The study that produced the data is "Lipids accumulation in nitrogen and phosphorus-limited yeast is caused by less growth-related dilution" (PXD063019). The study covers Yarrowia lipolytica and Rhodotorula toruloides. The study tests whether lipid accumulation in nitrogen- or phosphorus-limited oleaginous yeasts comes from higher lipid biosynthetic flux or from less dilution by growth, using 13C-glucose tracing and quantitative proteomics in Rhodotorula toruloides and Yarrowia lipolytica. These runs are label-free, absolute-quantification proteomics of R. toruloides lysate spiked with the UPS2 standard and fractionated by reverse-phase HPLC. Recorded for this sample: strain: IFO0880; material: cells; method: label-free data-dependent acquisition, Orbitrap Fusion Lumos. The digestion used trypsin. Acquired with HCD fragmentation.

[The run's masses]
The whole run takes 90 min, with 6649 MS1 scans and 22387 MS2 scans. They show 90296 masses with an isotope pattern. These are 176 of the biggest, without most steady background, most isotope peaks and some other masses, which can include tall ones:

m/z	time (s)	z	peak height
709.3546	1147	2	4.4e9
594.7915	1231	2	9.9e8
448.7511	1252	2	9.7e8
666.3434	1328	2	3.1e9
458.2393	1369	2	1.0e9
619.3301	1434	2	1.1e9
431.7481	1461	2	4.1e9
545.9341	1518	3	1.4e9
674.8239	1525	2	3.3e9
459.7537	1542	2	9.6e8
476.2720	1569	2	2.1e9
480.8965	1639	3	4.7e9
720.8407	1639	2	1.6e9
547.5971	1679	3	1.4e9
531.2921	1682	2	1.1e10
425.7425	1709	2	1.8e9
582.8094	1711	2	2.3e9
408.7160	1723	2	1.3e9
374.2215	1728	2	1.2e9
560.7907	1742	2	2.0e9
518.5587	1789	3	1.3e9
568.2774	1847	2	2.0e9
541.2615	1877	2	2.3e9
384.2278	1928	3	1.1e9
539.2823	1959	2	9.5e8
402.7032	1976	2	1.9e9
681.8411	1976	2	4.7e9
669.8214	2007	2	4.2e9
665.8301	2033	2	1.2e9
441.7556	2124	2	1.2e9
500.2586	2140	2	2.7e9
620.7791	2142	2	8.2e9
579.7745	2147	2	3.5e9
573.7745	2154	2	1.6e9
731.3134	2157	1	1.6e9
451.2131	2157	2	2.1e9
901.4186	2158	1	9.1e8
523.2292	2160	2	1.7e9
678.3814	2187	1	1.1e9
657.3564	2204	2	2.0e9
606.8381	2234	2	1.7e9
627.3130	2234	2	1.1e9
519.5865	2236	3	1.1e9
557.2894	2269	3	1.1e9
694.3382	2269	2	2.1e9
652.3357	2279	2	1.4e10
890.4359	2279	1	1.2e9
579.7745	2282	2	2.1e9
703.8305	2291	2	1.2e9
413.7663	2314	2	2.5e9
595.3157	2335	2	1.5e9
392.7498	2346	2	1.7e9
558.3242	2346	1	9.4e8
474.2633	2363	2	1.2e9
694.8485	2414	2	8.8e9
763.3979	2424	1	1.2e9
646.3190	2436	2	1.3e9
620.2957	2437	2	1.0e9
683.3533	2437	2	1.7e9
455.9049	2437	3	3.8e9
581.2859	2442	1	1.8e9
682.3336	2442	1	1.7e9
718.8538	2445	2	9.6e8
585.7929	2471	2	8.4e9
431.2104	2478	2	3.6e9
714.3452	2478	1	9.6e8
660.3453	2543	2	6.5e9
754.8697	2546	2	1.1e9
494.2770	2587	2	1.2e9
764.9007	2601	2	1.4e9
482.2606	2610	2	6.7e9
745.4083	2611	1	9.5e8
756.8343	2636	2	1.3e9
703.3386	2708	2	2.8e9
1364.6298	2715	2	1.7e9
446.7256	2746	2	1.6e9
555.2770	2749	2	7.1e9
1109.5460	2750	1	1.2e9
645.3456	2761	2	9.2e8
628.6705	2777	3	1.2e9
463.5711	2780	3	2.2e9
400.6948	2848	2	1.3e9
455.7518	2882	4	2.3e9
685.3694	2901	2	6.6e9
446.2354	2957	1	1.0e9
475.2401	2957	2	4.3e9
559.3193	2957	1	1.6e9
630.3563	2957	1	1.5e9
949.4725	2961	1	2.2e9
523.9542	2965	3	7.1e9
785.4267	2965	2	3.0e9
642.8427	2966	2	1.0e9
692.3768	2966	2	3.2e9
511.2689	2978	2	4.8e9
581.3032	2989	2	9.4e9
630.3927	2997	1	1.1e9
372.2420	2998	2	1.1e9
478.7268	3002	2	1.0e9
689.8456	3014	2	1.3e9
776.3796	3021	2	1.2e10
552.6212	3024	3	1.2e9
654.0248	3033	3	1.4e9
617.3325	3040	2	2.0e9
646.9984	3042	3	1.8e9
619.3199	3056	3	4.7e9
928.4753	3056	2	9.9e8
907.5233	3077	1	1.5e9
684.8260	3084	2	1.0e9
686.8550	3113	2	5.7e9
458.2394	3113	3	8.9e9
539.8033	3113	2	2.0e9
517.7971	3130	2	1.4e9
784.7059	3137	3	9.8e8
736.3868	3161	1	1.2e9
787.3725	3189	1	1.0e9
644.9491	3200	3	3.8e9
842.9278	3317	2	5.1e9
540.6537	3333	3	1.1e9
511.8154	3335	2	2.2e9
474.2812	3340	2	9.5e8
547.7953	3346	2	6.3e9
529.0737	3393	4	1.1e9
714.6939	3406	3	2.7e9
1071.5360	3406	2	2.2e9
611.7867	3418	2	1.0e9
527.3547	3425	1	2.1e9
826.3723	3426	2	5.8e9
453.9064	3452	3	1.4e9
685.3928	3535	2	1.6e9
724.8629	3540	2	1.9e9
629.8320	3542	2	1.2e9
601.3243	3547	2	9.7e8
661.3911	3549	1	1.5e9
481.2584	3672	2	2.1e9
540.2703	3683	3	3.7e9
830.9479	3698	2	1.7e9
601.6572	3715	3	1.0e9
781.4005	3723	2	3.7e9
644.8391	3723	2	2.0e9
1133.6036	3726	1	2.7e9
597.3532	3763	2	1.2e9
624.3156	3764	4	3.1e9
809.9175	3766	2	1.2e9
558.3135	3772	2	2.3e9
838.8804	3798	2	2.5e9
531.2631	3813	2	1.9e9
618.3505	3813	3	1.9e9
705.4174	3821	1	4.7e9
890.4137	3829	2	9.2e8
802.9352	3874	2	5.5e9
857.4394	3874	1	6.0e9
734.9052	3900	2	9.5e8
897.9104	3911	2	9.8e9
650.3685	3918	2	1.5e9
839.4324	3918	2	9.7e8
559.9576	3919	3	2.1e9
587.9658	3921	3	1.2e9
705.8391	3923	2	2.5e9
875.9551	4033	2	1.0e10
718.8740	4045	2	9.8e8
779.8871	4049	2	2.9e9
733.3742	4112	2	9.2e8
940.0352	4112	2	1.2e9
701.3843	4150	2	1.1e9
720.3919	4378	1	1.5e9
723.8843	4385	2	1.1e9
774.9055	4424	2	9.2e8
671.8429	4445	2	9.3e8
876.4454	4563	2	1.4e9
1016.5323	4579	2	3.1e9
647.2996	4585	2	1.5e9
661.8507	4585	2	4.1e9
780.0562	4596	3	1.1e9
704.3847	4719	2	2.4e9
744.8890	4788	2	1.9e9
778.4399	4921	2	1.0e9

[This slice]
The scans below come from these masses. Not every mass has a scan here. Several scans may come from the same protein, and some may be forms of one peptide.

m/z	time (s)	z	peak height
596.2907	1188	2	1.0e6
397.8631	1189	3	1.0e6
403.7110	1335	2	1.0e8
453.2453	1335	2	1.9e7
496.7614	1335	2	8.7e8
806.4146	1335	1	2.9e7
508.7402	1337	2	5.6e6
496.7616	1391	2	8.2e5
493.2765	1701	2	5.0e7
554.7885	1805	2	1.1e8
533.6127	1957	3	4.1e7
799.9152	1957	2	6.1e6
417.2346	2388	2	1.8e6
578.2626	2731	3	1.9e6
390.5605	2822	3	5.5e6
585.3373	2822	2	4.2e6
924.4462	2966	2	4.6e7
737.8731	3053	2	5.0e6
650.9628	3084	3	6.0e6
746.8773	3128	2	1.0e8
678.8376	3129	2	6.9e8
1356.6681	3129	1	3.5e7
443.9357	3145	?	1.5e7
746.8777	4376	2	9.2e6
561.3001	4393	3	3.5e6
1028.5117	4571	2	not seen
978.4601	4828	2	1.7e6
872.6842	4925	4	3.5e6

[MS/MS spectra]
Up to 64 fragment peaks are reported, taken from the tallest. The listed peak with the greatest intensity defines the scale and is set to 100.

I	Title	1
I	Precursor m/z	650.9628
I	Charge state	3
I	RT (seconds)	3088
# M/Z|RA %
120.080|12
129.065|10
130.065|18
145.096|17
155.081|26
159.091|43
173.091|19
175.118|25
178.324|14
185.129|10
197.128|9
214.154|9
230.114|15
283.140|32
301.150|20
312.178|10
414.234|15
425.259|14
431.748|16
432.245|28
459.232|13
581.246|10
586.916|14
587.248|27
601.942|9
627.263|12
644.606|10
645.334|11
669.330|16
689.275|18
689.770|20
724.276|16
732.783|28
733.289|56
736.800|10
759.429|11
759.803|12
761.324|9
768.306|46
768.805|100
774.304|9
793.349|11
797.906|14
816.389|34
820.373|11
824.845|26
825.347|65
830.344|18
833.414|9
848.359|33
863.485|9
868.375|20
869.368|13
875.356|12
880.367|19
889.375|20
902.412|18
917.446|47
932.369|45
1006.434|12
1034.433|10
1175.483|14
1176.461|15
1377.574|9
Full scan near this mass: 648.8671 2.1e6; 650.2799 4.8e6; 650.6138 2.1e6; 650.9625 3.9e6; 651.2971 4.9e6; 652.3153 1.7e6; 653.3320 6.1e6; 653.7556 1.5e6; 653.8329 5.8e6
Peptide call: RC(nem)TSSTSWTFEDLHR - 0.99
What each peak is: y1 +R 175.118, y2 +H 312.178, y3 +L 425.259, y5 +ED 669.330, y6 +F 816.389, y7 +T 917.446, y7++ 459.232, b6 761.324, b7 +S 848.359, b8 +W 1034.433, b13++ 820.373, y14-NH3++ 889.375, b7-H2O 830.344, b14-NH3++ 880.367, a8 1006.434, immonium F 120.080, immonium W 159.091
Probably co-isolated: ATQLASSDGWGTM(ox)C(nem)SHR [z=3] - b2 173.091, b3 301.150, b4 414.234, y4 627.263, y5 774.304, y7 932.369

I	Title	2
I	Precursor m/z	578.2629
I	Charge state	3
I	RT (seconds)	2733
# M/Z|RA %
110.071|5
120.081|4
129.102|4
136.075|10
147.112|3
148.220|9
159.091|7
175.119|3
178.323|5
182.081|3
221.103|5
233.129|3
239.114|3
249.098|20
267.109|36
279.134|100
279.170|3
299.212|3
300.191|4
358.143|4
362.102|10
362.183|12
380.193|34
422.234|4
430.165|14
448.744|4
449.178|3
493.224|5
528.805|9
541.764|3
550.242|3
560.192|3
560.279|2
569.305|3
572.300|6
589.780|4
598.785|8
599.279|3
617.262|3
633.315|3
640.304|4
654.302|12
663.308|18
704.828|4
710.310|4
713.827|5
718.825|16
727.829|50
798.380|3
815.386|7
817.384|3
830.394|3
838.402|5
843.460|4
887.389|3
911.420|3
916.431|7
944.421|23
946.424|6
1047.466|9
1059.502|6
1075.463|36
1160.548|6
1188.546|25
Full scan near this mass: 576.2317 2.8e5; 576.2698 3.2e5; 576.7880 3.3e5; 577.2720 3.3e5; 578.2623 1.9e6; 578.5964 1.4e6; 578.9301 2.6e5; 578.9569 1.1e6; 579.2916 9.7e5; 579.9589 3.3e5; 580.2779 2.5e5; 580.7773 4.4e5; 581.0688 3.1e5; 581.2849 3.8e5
Peptide call: EHIMGGGRPFNEEPY - 0.99
What each peak is: y1 +Y 182.081, y2 +P 279.134, b2 +EH 267.109, b3 +I 380.193, b8 838.402, b10++ +PF 541.764, b11++ +N 598.785, b12++ +E 663.308, b13++ +E 727.829, b2-H2O 249.098, b3-H2O 362.183, b4-H2O 493.224, b5-H2O 550.242, b11-H2O++ 589.780, b12-H2O++ 654.302, b13-H2O++ 718.825, a2 239.114, int PFNEE 617.262, immonium H 110.071, immonium F 120.081, immonium Y 136.075

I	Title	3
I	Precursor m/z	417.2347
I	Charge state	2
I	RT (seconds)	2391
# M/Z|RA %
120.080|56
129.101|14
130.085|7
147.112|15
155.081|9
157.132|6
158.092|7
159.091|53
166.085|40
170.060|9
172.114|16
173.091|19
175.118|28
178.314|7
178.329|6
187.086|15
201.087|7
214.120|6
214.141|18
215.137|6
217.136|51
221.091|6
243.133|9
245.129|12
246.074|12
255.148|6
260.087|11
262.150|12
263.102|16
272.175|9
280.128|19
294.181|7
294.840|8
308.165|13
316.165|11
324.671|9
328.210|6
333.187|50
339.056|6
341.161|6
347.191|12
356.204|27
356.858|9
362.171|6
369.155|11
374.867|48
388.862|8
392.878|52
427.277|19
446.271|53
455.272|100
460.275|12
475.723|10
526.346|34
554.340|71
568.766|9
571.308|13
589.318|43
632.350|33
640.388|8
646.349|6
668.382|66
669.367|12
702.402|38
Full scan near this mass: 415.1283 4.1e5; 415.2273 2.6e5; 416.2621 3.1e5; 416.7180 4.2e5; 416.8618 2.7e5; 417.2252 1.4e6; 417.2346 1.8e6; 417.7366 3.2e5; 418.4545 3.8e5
Peptide call: RQAVVNF - 0.85; or another sequence or form - 0.15
What each peak is: y1 +F 166.085, y2 +N 280.128, b3 +RQA 356.204, b4 +V 455.272, b5 +V 554.340, b6 +N 668.382, y2-NH3 263.102, y3-NH3 362.171, a3 328.210, a4 427.277, a5 526.346, a6 640.388, immonium F 120.080

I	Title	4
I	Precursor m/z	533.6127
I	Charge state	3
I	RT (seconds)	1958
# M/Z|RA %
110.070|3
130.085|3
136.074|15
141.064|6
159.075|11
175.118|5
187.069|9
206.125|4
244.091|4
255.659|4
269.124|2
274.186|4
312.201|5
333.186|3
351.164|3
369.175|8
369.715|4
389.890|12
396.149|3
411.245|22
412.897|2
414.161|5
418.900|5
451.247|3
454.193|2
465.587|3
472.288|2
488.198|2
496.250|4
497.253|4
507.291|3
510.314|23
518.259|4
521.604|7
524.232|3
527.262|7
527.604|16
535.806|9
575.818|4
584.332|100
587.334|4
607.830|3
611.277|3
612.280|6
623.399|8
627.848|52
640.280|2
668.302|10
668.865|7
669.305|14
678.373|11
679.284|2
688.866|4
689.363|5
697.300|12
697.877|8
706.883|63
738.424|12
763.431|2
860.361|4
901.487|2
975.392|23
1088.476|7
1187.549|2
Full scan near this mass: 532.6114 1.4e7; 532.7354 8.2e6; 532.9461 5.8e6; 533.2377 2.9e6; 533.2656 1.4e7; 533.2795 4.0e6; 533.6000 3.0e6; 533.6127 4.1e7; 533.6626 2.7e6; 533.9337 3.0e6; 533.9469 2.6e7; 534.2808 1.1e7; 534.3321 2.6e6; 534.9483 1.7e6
Peptide call: GEGTSPGGQSLRPSLR - 0.99
What each peak is: y1 +R 175.118, y4 +PSL 472.288, y9++ 507.291, y10++ +G 535.806, y11++ +P 584.332, y12++ +S 627.848, y13++ +T 678.373, y14++ +G 706.883, b2 +GE 187.069, b3 +G 244.091, y11-NH3++ 575.818, y14-H2O++ 697.877, b5-H2O 414.161, a2 159.075, prec-H2O+++ 527.604

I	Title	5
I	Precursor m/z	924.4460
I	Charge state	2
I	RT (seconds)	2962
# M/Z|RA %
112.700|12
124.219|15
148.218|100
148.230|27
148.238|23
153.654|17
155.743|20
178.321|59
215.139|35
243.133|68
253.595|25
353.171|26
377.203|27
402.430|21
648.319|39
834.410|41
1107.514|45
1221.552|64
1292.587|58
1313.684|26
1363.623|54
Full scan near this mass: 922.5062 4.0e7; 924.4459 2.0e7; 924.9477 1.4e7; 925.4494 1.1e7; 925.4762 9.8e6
Peptide call: ELIEAANSADSVAAETEK - 0.90
What each peak is: y3 +TEK 377.203, y6 +AAE 648.319, y8 +SV 834.410, y11 +SAD 1107.514, y12 +N 1221.552, y13 +A 1292.587, y14 +A 1363.623, b2 +EL 243.133, a2 215.139

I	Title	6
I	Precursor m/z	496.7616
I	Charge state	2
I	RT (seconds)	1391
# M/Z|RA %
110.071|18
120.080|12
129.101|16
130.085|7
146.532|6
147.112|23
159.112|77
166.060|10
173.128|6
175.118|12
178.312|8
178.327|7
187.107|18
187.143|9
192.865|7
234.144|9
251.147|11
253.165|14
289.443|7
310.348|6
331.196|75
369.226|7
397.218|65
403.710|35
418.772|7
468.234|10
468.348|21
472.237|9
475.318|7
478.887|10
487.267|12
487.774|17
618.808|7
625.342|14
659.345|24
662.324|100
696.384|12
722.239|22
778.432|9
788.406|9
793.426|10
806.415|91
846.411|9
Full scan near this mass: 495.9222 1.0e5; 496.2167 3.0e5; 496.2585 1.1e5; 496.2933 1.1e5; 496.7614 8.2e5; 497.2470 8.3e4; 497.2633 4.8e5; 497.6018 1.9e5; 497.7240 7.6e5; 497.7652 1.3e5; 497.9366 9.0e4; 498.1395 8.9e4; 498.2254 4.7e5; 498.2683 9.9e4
Peptide call: SVFGRDPSK - 0.99
What each peak is: y1 +K 147.112, y2 +S 234.144, y3 +P 331.196, y6 +GRD 659.345, y7 +F 806.415, y7++ 403.710, b2 +SV 187.107, b6 662.324, b8 +PS 846.411, y1-H2O 129.101, y1-NH3 130.085, y7-H2O 788.406, a2 159.112, immonium F 120.080

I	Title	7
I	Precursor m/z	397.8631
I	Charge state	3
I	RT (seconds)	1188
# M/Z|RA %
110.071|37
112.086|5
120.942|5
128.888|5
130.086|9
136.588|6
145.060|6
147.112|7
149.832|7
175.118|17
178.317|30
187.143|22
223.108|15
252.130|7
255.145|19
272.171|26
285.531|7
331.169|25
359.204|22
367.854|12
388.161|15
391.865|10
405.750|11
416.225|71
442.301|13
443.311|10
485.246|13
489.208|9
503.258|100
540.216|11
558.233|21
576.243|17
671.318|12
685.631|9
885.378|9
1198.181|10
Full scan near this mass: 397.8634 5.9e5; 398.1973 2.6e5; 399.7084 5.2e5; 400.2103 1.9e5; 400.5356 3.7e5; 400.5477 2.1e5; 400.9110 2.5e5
Peptide call: SYHTSLSGSPR - 0.99
What each peak is: y1 +R 175.118, y2 +P 272.171, y2++ 136.588, y3 +S 359.204, y4 +G 416.225, y5 +S 503.258, y5++ 252.130, b3 +SYH 388.161, b4 +T 489.208, b5 +S 576.243, y2-NH3 255.145, y5-H2O 485.246, b5-H2O 558.233, b6-H2O 671.318, a2 223.108, prec-H2O+++ 391.865, int SG 145.060, immonium H 110.071, immonium R-NH3 112.086

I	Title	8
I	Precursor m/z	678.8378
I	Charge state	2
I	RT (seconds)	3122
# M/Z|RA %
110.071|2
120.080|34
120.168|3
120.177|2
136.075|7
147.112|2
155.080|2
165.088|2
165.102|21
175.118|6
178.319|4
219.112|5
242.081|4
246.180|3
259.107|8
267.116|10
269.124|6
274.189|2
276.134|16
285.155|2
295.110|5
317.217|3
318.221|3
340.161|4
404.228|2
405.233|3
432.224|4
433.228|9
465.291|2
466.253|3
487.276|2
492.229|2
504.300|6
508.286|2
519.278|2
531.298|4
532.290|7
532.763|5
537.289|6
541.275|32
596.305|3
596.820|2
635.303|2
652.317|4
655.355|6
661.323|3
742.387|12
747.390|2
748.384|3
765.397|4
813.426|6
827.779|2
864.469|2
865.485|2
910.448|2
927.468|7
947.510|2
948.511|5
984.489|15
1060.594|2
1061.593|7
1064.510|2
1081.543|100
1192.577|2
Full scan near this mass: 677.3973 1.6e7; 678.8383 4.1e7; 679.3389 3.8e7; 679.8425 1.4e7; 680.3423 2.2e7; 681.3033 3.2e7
Peptide call: FQPGNASFAYVR - 0.99
What each peak is: y1 +R 175.118, y2 +V 274.189, y4 +AY 508.286, y5 +F 655.355, y6 +S 742.387, y7 +A 813.426, y8 +N 927.468, y9 +G 984.489, y10 +P 1081.543, y10++ 541.275, b2 +FQ 276.134, y8-NH3 910.448, y10-NH3 1064.510, y10-NH3++ 532.763, y11-NH3 1192.577, b2-NH3 259.107, int PG 155.080, int FA 219.112, int PGN 269.124, int PGNA 340.161, immonium F 120.080, immonium Y 136.075

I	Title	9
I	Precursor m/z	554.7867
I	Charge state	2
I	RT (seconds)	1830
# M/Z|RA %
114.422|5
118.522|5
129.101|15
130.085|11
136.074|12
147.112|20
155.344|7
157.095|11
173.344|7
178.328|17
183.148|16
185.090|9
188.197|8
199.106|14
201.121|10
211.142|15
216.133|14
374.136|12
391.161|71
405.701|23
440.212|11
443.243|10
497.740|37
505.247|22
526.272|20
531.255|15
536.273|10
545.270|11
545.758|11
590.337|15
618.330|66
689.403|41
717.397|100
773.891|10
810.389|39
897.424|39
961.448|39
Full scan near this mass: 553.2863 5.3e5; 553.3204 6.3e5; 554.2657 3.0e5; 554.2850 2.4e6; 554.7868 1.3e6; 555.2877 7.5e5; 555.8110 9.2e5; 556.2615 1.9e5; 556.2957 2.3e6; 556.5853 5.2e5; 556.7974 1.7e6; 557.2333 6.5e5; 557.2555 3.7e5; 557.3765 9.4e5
Peptide call: no reliable match

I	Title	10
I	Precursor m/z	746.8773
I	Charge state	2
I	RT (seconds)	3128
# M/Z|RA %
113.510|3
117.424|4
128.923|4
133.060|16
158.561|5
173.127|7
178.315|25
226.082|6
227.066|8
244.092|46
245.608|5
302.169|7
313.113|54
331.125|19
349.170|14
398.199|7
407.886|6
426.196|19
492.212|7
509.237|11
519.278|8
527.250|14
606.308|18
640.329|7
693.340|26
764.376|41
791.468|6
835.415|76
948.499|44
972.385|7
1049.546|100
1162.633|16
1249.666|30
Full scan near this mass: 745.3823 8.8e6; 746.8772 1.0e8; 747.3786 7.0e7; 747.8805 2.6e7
Peptide call: DQSITIAASSGLSDK - 0.99
What each peak is: y3 +SDK 349.170, y5 +GL 519.278, y6 +S 606.308, y7 +S 693.340, y8 +A 764.376, y9 +A 835.415, y10 +I 948.499, y11 +T 1049.546, y12 +I 1162.633, y13 +S 1249.666, b2 +DQ 244.092, b3 +S 331.125, b2-H2O 226.082, b2-NH3 227.066, b3-H2O 313.113, b4-H2O 426.196, b5-H2O 527.250, b6-H2O 640.329, int SIT 302.169

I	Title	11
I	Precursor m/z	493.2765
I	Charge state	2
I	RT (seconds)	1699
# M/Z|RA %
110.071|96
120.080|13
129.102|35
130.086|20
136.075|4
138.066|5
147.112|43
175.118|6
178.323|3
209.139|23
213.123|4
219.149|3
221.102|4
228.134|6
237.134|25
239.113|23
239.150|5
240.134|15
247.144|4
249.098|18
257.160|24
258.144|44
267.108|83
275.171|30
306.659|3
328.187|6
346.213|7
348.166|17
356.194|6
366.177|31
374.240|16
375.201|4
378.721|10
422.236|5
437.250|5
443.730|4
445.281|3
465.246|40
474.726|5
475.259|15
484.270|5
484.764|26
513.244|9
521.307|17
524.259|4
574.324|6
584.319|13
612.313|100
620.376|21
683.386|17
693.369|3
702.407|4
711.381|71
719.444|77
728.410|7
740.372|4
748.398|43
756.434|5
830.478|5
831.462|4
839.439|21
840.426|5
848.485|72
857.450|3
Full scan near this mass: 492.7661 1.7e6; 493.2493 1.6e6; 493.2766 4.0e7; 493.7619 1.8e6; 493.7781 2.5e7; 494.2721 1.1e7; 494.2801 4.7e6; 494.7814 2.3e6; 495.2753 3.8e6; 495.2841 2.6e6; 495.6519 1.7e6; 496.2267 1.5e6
Peptide call: HEVVFVQK - 0.99
What each peak is: y1 +K 147.112, y2 +Q 275.171, y3 +V 374.240, y4 +F 521.307, y5 +V 620.376, y6 +V 719.444, y7 +E 848.485, b2 +HE 267.108, b3 +V 366.177, b4 +V 465.246, b5 +F 612.313, b5++ 306.659, b6 +V 711.381, b6++ 356.194, b7 +Q 839.439, y1-H2O 129.102, y1-NH3 130.086, y2-H2O 257.160, y2-NH3 258.144, y7-H2O 830.478, y7-NH3 831.462, b2-H2O 249.098, b3-H2O 348.166, b6-H2O 693.369, a2 239.113, a4 437.250, a5 584.319, a6 683.386, prec-H2O++ 484.270, prec-NH3++ 484.764, int VF-CO 219.149, int VQ 228.134, int VF 247.144, int EVV 328.187, int VVF 346.213, int FVQ 375.201, int VVFV 445.281, immonium H 110.071, immonium F 120.080

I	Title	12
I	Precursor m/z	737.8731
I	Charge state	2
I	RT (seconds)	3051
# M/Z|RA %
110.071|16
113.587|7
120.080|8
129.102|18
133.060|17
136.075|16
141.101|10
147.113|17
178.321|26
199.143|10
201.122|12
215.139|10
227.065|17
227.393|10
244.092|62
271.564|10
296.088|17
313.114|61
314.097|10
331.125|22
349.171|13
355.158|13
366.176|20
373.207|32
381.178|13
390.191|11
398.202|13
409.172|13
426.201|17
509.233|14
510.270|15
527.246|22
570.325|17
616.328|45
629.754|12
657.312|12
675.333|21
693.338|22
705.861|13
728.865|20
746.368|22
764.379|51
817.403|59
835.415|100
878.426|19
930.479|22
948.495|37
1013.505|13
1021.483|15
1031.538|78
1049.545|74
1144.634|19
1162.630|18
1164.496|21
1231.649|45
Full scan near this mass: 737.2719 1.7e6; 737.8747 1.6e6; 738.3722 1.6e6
Against scan 10, this peptide measures about 18.01 Da lighter. Recurring here: scan 10's b2, b3, y3, y7, y8, y9 and y10. Moved by the same mass: that scan's y11 to 1031.538, y12 to 1144.634, y13 to 1231.649.
Peptide call: DQSIT(-h2o)IAASSGLSDK - 0.80; or DQS(-h2o)ITIAASSGLSDK - 0.05
Localization is not certain.
What each peak is for the leading candidate: y1 +K 147.113, y3 +SD 349.171, y7 693.338, y8 +A 764.379, y9 +A 835.415, y10 +I 948.495, y11 +T(-h2o) 1031.538, y12 +I 1144.634, y13 +S 1231.649, y13++ 616.328, b2 +DQ 244.092, b3 +S 331.125, b5 +IT(-h2o) 527.246, y1-H2O 129.102, y7-H2O 675.333, y8-H2O 746.368, y9-H2O 817.403, y10-H2O 930.479, b2-NH3 227.065, b3-H2O 313.114, b3-NH3 314.097, b4-H2O 426.201, b5-H2O 509.233, prec-H2O++ 728.865, int SI 201.122

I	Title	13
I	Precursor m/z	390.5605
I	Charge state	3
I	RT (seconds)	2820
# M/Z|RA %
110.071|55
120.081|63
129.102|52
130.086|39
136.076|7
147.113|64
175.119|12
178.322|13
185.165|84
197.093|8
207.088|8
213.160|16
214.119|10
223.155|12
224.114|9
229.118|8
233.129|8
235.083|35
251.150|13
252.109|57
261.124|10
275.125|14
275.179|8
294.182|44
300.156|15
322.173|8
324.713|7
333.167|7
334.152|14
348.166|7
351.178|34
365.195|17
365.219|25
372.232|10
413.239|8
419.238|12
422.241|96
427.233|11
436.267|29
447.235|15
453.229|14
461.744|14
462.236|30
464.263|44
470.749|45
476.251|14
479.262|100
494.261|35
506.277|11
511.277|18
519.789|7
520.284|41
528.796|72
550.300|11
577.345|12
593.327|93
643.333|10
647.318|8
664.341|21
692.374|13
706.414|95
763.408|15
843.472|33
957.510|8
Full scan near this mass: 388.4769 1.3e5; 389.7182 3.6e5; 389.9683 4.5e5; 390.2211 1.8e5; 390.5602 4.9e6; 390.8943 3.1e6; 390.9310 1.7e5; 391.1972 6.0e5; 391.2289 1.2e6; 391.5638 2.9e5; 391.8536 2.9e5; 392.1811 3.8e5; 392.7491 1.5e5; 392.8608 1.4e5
Peptide call: LVNHIVEAFK - 0.99
What each peak is: y1 +K 147.113, y2 +F 294.182, y3 +A 365.219, y4 +E 494.261, y5 +V 593.327, y6 +I 706.414, y7 +H 843.472, y7++ 422.241, y8 +N 957.510, y8++ 479.262, y9++ +V 528.796, b2 +LV 213.160, b4 +NH 464.263, b5 +I 577.345, y1-H2O 129.102, y1-NH3 130.086, y4-H2O 476.251, y7-H2O++ 413.239, y8-NH3++ 470.749, y9-H2O++ 519.789, y9-NH3++ 520.284, b4-NH3 447.235, a2 185.165, a4 436.267, int VN 214.119, int HI-CO 223.155, int NH-CO 224.114, int VE 229.118, int HI 251.150, int NH 252.109, int VEA 300.156, int VNH 351.178, int NHI 365.195, immonium H 110.071, immonium F 120.081

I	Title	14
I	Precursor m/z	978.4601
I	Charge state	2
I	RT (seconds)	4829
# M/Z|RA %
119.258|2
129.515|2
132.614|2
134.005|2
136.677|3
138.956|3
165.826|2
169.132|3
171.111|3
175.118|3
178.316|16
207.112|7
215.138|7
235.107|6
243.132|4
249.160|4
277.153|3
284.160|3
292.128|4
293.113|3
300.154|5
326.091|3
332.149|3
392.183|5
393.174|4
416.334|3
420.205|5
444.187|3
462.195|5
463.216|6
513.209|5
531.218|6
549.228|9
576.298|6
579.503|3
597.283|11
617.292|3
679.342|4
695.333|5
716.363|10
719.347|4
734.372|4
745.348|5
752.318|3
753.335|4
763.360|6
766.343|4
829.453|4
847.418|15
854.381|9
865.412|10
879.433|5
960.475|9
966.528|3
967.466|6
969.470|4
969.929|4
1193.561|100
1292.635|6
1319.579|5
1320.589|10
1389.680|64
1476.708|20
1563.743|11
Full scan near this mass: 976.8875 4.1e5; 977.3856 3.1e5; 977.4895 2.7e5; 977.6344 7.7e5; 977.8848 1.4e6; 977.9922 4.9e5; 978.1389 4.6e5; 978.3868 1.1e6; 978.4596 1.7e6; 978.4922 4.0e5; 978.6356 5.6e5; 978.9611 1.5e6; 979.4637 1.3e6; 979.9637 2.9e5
Peptide call: SFGTSSPVPELTAFDNMR - 0.99
What each peak is: y1 +R 175.118, y3 +NM 420.205, y6 +AFD 753.335, y7 +T 854.381, y8 +L 967.466, y10 +PE 1193.561, y10++ 597.283, y11 +V 1292.635, y12 +P 1389.680, y13 +S 1476.708, y14 +S 1563.743, b2 +SF 235.107, b3 +G 292.128, b4 +T 393.174, b8 763.360, b5-H2O 462.195, b6-H2O 549.228, b8-H2O 745.348, a2 207.112, int LT 215.138, int EL 243.132, int SPV 284.160

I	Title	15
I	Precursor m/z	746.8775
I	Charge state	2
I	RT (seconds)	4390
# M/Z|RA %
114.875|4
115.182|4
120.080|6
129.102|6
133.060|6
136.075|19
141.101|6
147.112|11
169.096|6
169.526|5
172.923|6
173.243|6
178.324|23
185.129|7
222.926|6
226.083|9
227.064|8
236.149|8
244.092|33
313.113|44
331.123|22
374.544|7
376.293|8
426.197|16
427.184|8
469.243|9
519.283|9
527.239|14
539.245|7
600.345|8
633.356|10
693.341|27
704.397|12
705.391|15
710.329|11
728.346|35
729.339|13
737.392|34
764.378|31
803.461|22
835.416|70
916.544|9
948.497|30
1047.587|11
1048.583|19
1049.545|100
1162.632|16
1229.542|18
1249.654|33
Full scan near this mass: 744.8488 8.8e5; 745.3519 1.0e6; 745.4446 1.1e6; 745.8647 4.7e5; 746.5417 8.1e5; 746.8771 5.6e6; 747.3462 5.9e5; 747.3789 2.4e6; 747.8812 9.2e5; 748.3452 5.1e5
Same precursor as scan 10, but 21 min later. Recurring here: that scan's y5, y7, y8, y9, y10, y11, y12 and y13.
Peptide call: DQSITIAASSGLSDK - 0.99
What each peak is: y1 +K 147.112, y5 519.283, y7 +SS 693.341, y8 +A 764.378, y9 +A 835.416, y10 +I 948.497, y11 +T 1049.545, y12 +I 1162.632, y13 +S 1249.654, b2 +DQ 244.092, b3 +S 331.123, y1-H2O 129.102, b2-H2O 226.083, b2-NH3 227.064, b3-H2O 313.113, b4-H2O 426.197, b4-NH3 427.184, b5-H2O 527.239, int IA 185.129

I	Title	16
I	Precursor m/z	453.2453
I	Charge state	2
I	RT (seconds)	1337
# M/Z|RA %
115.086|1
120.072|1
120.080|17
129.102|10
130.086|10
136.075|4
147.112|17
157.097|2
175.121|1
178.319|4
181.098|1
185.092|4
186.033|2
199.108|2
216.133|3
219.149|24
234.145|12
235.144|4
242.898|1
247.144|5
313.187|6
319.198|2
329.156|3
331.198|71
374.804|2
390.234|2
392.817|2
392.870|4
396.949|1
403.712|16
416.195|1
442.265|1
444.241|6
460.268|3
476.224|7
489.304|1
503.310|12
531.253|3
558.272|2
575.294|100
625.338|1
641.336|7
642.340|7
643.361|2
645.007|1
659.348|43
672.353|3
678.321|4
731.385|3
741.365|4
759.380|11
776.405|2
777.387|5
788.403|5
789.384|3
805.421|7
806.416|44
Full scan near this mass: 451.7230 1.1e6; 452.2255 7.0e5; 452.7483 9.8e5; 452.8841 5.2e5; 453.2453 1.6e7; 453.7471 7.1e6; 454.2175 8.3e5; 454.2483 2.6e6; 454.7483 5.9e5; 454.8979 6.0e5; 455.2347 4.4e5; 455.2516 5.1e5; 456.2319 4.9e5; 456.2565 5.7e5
Against scan 6, the neutral mass is about 87.03 Da lighter. Shared peaks include that scan's y1, y2, y3, y6, y7 and y7++. Moved by the same mass: that scan's b6 to 575.294 (b5 here), b8 to 759.380 (b7 here).
Peptide call: VFGRDPSK - 0.99
What each peak is: y1 +K 147.112, y2 +S 234.145, y3 +P 331.198, y6 +GRD 659.348, y7 +F 806.416, y7++ 403.712, b2 +VF 247.144, b4 +GR 460.268, b5 +D 575.294, b6 +P 672.353, b7 +S 759.380, y1-H2O 129.102, y1-NH3 130.086, y2-H2O 216.133, y3-H2O 313.187, y6-H2O 641.336, y7-H2O 788.403, y7-NH3 789.384, b5-NH3 558.272, b7-H2O 741.365, a2 219.149, a7 731.385, prec-H2O++ 444.241, int PS-CO 157.097, int PS 185.092, int GRD 329.156, int FGRD 476.224, immonium F 120.080

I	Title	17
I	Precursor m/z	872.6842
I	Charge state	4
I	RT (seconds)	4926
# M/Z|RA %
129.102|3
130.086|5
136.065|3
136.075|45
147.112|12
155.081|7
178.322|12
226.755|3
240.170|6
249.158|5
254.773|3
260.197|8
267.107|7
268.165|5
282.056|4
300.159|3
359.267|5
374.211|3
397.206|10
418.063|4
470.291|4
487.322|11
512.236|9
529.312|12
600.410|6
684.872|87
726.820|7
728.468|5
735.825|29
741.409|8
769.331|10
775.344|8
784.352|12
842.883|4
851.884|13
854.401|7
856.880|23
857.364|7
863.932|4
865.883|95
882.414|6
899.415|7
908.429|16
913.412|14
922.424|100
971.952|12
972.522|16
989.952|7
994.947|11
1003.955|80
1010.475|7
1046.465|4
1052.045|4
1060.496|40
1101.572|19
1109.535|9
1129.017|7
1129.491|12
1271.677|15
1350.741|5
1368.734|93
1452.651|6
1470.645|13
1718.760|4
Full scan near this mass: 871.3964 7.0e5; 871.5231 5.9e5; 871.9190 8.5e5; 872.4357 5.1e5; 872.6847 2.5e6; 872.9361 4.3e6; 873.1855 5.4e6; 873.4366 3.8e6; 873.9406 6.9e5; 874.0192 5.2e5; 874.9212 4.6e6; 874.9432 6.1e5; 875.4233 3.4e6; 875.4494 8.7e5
Peptide call: EHIM(ox)GGGRPFNEEPYIYLPGLEDEQIQVIK - 0.99
What each peak is: y1 +K 147.112, y2 +I 260.197, y3 +V 359.267, y4 +Q 487.322, y5 +I 600.410, y6 +Q 728.468, y8 +DE 972.522, y9 +E 1101.572, y11 +GL 1271.677, y12 +P 1368.734, y12++ 684.872, y13++ +L 741.409, b2 +EH 267.107, b8 854.401, b13 1470.645, b13++ 735.825, b14++ +P 784.352, b15++ +Y 865.883, b16++ +I 922.424, b17++ +Y 1003.955, b18++ +L 1060.496, y1-H2O 129.102, y1-NH3 130.086, y4-NH3 470.291, y12-H2O 1350.741, b13-H2O 1452.651, b13-H2O++ 726.820, b14-H2O++ 775.344, b15-H2O++ 856.880, b15-NH3++ 857.364, b16-H2O++ 913.412, b17-H2O++ 994.947, b20-NH3++ 1129.017, int PG 155.081, int LPG 268.165, int PGLE 397.206, int PGLED 512.236, immonium Y 136.075

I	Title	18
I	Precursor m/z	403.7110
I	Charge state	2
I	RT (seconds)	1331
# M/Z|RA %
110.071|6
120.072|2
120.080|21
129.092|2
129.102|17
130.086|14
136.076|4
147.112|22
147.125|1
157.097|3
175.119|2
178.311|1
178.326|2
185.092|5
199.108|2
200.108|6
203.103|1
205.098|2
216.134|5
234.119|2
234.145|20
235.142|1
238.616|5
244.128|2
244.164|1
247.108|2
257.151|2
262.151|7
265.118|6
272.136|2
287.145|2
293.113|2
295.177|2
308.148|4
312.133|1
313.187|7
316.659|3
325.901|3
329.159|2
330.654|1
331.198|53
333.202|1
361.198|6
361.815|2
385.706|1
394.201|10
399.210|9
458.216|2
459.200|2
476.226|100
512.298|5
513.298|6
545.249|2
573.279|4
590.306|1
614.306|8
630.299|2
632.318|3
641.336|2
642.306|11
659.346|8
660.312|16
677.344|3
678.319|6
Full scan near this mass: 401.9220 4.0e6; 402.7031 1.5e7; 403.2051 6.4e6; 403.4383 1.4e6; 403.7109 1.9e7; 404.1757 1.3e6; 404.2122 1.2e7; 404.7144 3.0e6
Against scan 16, this peptide measures about 99.07 Da lighter. The two peak together, so the shorter may have broken off the longer in the ion source. The peaks in common include that scan's y1, y2, y3 and y6. Moved by the same mass: that scan's b4 to 361.198 (b3 here), b5 to 476.226 (b4 here), b6 to 573.279 (b5 here), b7 to 660.312 (b6 here).
Peptide call: FGRDPSK - 0.99
What each peak is: y1 +K 147.112, y2 +S 234.145, y3 +P 331.198, y6 +GRD 659.346, b2 +FG 205.098, b3 +R 361.198, b4 +D 476.226, b4++ 238.616, b5 +P 573.279, b5++ 287.145, b6 +S 660.312, y1-H2O 129.102, y1-NH3 130.086, y2-H2O 216.134, y3-H2O 313.187, y6-H2O 641.336, b4-H2O 458.216, b4-NH3 459.200, b6-H2O 642.306, a3 333.202, a6 632.318, int PS-CO 157.097, int PS 185.092, int RD 272.136, int GRD 329.159, immonium F 120.080

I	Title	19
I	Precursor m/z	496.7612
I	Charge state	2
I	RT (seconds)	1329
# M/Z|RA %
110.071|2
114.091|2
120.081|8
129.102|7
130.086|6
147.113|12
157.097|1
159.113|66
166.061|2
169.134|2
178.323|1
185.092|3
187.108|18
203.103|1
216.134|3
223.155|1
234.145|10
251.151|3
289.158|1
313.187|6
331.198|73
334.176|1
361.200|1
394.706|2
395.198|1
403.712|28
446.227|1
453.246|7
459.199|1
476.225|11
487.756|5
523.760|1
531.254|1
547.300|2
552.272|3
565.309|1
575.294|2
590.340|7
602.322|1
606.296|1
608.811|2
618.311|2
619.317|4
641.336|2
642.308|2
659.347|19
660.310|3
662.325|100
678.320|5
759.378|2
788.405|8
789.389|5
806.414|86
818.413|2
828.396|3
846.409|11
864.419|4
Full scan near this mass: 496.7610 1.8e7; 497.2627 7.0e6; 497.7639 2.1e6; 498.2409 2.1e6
Same precursor as scan 6. Recurring here: scan 6's b6, b8, y1, y2, y3, y6, y7 and y7++.
Peptide call: SVFGRDPSK - 0.99
What each peak is: y1 +K 147.113, y2 +S 234.145, y3 +P 331.198, y4 +D 446.227, y5 +R 602.322, y6 +G 659.347, y7 +F 806.414, y7++ 403.712, y8++ +V 453.246, b2 +SV 187.108, b3 +F 334.176, b5 +GR 547.300, b6 +D 662.325, b7 +P 759.378, b8 +S 846.409, y1-H2O 129.102, y1-NH3 130.086, y2-H2O 216.134, y3-H2O 313.187, y6-H2O 641.336, y7-H2O 788.405, y7-NH3 789.389, y7-H2O++ 394.706, y7-NH3++ 395.198, b8-H2O 828.396, a2 159.113, a8 818.413, prec-H2O++ 487.756, int PS-CO 157.097, int PS 185.092, int FGR 361.200, int FGRD 476.225, immonium F 120.081

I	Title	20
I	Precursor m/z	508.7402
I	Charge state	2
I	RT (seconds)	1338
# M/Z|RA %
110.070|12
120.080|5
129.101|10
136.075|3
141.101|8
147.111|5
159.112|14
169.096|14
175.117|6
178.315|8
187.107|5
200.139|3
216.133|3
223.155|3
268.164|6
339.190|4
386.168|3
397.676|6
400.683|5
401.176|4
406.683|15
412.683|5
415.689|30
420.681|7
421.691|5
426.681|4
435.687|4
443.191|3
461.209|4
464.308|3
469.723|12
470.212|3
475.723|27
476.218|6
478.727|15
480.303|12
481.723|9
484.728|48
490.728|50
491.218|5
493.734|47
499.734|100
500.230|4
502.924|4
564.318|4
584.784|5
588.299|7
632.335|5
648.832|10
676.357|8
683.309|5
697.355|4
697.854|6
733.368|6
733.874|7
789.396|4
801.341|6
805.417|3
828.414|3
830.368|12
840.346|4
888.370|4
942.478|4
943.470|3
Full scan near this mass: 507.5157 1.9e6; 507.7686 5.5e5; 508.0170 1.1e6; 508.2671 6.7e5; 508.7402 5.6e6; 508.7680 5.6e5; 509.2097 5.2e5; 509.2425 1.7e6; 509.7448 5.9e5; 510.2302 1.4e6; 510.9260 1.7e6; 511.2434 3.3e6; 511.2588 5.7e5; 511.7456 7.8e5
Peptide call: no peptide assigned

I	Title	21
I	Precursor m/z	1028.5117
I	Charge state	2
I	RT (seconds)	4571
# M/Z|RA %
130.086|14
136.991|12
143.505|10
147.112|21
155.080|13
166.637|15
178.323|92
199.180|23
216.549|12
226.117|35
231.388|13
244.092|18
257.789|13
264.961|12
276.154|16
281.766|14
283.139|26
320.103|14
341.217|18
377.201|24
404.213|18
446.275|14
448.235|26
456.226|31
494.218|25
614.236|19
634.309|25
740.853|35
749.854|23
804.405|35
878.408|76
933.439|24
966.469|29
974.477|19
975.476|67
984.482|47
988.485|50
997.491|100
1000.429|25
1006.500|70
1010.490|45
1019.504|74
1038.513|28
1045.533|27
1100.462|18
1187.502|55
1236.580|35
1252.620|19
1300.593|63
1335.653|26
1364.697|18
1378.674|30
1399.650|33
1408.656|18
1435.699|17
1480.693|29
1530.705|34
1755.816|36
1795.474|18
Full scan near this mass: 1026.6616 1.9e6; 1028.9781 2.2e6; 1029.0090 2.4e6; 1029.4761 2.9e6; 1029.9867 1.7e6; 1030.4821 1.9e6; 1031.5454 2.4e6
Peptide call: unassigned

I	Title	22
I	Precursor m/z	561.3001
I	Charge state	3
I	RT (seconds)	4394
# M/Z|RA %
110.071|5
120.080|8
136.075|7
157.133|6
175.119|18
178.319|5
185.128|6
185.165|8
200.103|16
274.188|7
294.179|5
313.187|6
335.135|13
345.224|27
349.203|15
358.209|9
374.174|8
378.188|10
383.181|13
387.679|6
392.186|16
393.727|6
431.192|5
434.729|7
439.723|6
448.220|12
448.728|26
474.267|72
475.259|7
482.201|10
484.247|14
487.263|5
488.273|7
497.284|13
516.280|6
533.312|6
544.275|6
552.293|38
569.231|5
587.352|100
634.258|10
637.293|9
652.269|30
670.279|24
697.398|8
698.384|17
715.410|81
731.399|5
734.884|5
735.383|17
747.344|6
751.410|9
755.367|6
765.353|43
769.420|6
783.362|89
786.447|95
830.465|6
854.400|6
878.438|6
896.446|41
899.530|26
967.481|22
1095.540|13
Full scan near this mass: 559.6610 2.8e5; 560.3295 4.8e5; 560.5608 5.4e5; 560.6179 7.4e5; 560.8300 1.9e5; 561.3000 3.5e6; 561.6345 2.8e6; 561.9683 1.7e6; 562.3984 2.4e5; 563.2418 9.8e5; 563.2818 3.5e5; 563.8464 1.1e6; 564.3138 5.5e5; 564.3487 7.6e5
Peptide call: ASHDASTLLAQLEAVR - 0.99
What each peak is: y1 +R 175.119, y2 +V 274.188, y3 +A 345.224, y4 +E 474.267, y5 +L 587.352, y5++ 294.179, y6 +Q 715.410, y6++ 358.209, y7 +A 786.447, y7++ 393.727, y8 +L 899.530, b5 482.201, b6 +S 569.231, b7 +T 670.279, b8 +L 783.362, b8++ 392.186, b9 +L 896.446, b9++ 448.728, b10 +A 967.481, b10++ 484.247, b11 +Q 1095.540, y6-H2O 697.398, y6-NH3 698.384, y6-H2O++ 349.203, y7-NH3 769.420, b7-H2O 652.269, b8-H2O 765.353, b8-H2O++ 383.181, b9-H2O 878.438, b9-H2O++ 439.723, a8 755.367, int LA-CO 157.133, int LA 185.128, int AQ 200.103, int LAQ 313.187, immonium H 110.071

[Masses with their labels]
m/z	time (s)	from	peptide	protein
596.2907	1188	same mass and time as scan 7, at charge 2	SYHTSLSGSPR	BY PROTMAP: gi|472580907|gb|EMS18674.1| mitochondrial metallopeptidase [Rhodosporidium toruloides NP11] gi|647403447|emb|CDR49561.1| RHTO0S28e00474g1_1 [Rhodosporidium toruloides] (A0A0K3CE38)
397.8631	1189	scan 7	SYHTSLSGSPR	BY PROTMAP: gi|472580907|gb|EMS18674.1| mitochondrial metallopeptidase [Rhodosporidium toruloides NP11] gi|647403447|emb|CDR49561.1| RHTO0S28e00474g1_1 [Rhodosporidium toruloides] (A0A0K3CE38)
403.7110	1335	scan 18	FGRDPSK	Iron-sulfur cluster biogenesis chaperone, mitochondrial (A0A061B5K6)
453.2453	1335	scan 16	VFGRDPSK	Iron-sulfur cluster biogenesis chaperone, mitochondrial (A0A061B5K6)
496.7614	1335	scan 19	SVFGRDPSK	Iron-sulfur cluster biogenesis chaperone, mitochondrial (A0A061B5K6)
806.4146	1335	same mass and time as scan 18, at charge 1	FGRDPSK	Iron-sulfur cluster biogenesis chaperone, mitochondrial (A0A061B5K6)
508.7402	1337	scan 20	unlabelled	-
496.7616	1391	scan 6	SVFGRDPSK	Iron-sulfur cluster biogenesis chaperone, mitochondrial (A0A061B5K6)
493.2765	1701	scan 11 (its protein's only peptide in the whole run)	HEVVFVQK	RHTO0S03e10176g1_1 (A0A061ALQ5) (rests on one peptide)
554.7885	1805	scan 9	unlabelled	-
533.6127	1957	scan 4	GEGTSPGGQSLRPSLR	Kinase (A0A0K3CR77)
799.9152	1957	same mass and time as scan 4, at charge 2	GEGTSPGGQSLRPSLR	Kinase (A0A0K3CR77)
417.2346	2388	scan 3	RQAVVNF	Iron-sulfur cluster biogenesis chaperone, mitochondrial (A0A061B5K6)
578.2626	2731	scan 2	EHIMGGGRPFNEEPY	BY PROTMAP: gi|647394435|emb|CDR35664.1| RHTO0S01e04368g1_1 [Rhodosporidium toruloides] (A0A0K3CQJ6)
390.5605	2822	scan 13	LVNHIVEAFK	Iron-sulfur cluster biogenesis chaperone, mitochondrial (A0A061B5K6)
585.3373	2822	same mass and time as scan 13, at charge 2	LVNHIVEAFK	Iron-sulfur cluster biogenesis chaperone, mitochondrial (A0A061B5K6)
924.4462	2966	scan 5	ELIEAANSADSVAAETEK	Iron-sulfur cluster biogenesis chaperone, mitochondrial (A0A061B5K6)
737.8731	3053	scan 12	DQSIT(-h2o)IAASSGLSDK (site uncertain)	Iron-sulfur cluster biogenesis chaperone, mitochondrial (A0A061B5K6)
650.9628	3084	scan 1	RC(nem)TSSTSWTFEDLHR	BY PROTMAP: gi|472580907|gb|EMS18674.1| mitochondrial metallopeptidase [Rhodosporidium toruloides NP11] gi|647403447|emb|CDR49561.1| RHTO0S28e00474g1_1 [Rhodosporidium toruloides] (A0A0K3CE38)
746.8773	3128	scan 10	DQSITIAASSGLSDK	Iron-sulfur cluster biogenesis chaperone, mitochondrial (A0A061B5K6)
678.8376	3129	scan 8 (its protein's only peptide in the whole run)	FQPGNASFAYVR	FGENESH: predicted gene_18.20 protein (A0A0K3CR79) (rests on one peptide)
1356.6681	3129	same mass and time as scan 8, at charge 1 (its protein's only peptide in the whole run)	FQPGNASFAYVR	FGENESH: predicted gene_18.20 protein (A0A0K3CR79) (rests on one peptide)
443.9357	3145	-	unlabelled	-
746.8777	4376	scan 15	DQSITIAASSGLSDK	Iron-sulfur cluster biogenesis chaperone, mitochondrial (A0A061B5K6)
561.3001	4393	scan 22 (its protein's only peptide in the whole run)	ASHDASTLLAQLEAVR	FGENESH: predicted gene_1.404 protein (A0A0K3C6S5) (rests on one peptide)
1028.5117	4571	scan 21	unlabelled	-
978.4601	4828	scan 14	SFGTSSPVPELTAFDNMR	Kinase (A0A0K3CR77)
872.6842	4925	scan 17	EHIM(ox)GGGRPFNEEPYIYLPGLEDEQIQVIK	BY PROTMAP: gi|647394435|emb|CDR35664.1| RHTO0S01e04368g1_1 [Rhodosporidium toruloides] (A0A0K3CQJ6)

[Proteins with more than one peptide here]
- Scans 1 and 7: 2 peptides of BY PROTMAP: gi|472580907|gb|EMS18674.1| mitochondrial metallopeptidase [Rhodosporidium toruloides NP11] gi|647403447|emb|CDR49561.1| RHTO0S28e00474g1_1 [Rhodosporidium toruloides] (FGENESH: predicted gene_5.243, A0A0K3CE38). These scans cover residues 319-329 and 406-420 of its 546 residues.
- Scans 2 and 17: 2 peptides of BY PROTMAP: gi|647394435|emb|CDR35664.1| RHTO0S01e04368g1_1 [Rhodosporidium toruloides] (FGENESH: predicted gene_10.164, A0A0K3CQJ6). These scans cover residues 567-596 of its 839 residues.
- Scans 3, 5, 6, 10, 12, 13, 15, 16, 18 and 19: 7 peptides of Iron-sulfur cluster biogenesis chaperone, mitochondrial (RHTO0S_10e00210g, A0A061B5K6). These scans cover residues 87-93, 262-271, 381-389, 522-536 and 557-574 of its 660 residues.
- Scans 4 and 14: 2 peptides of Kinase (FGENESH: predicted gene_11.63, A0A0K3CR77). These scans cover residues 297-314 and 927-942 of its 1455 residues.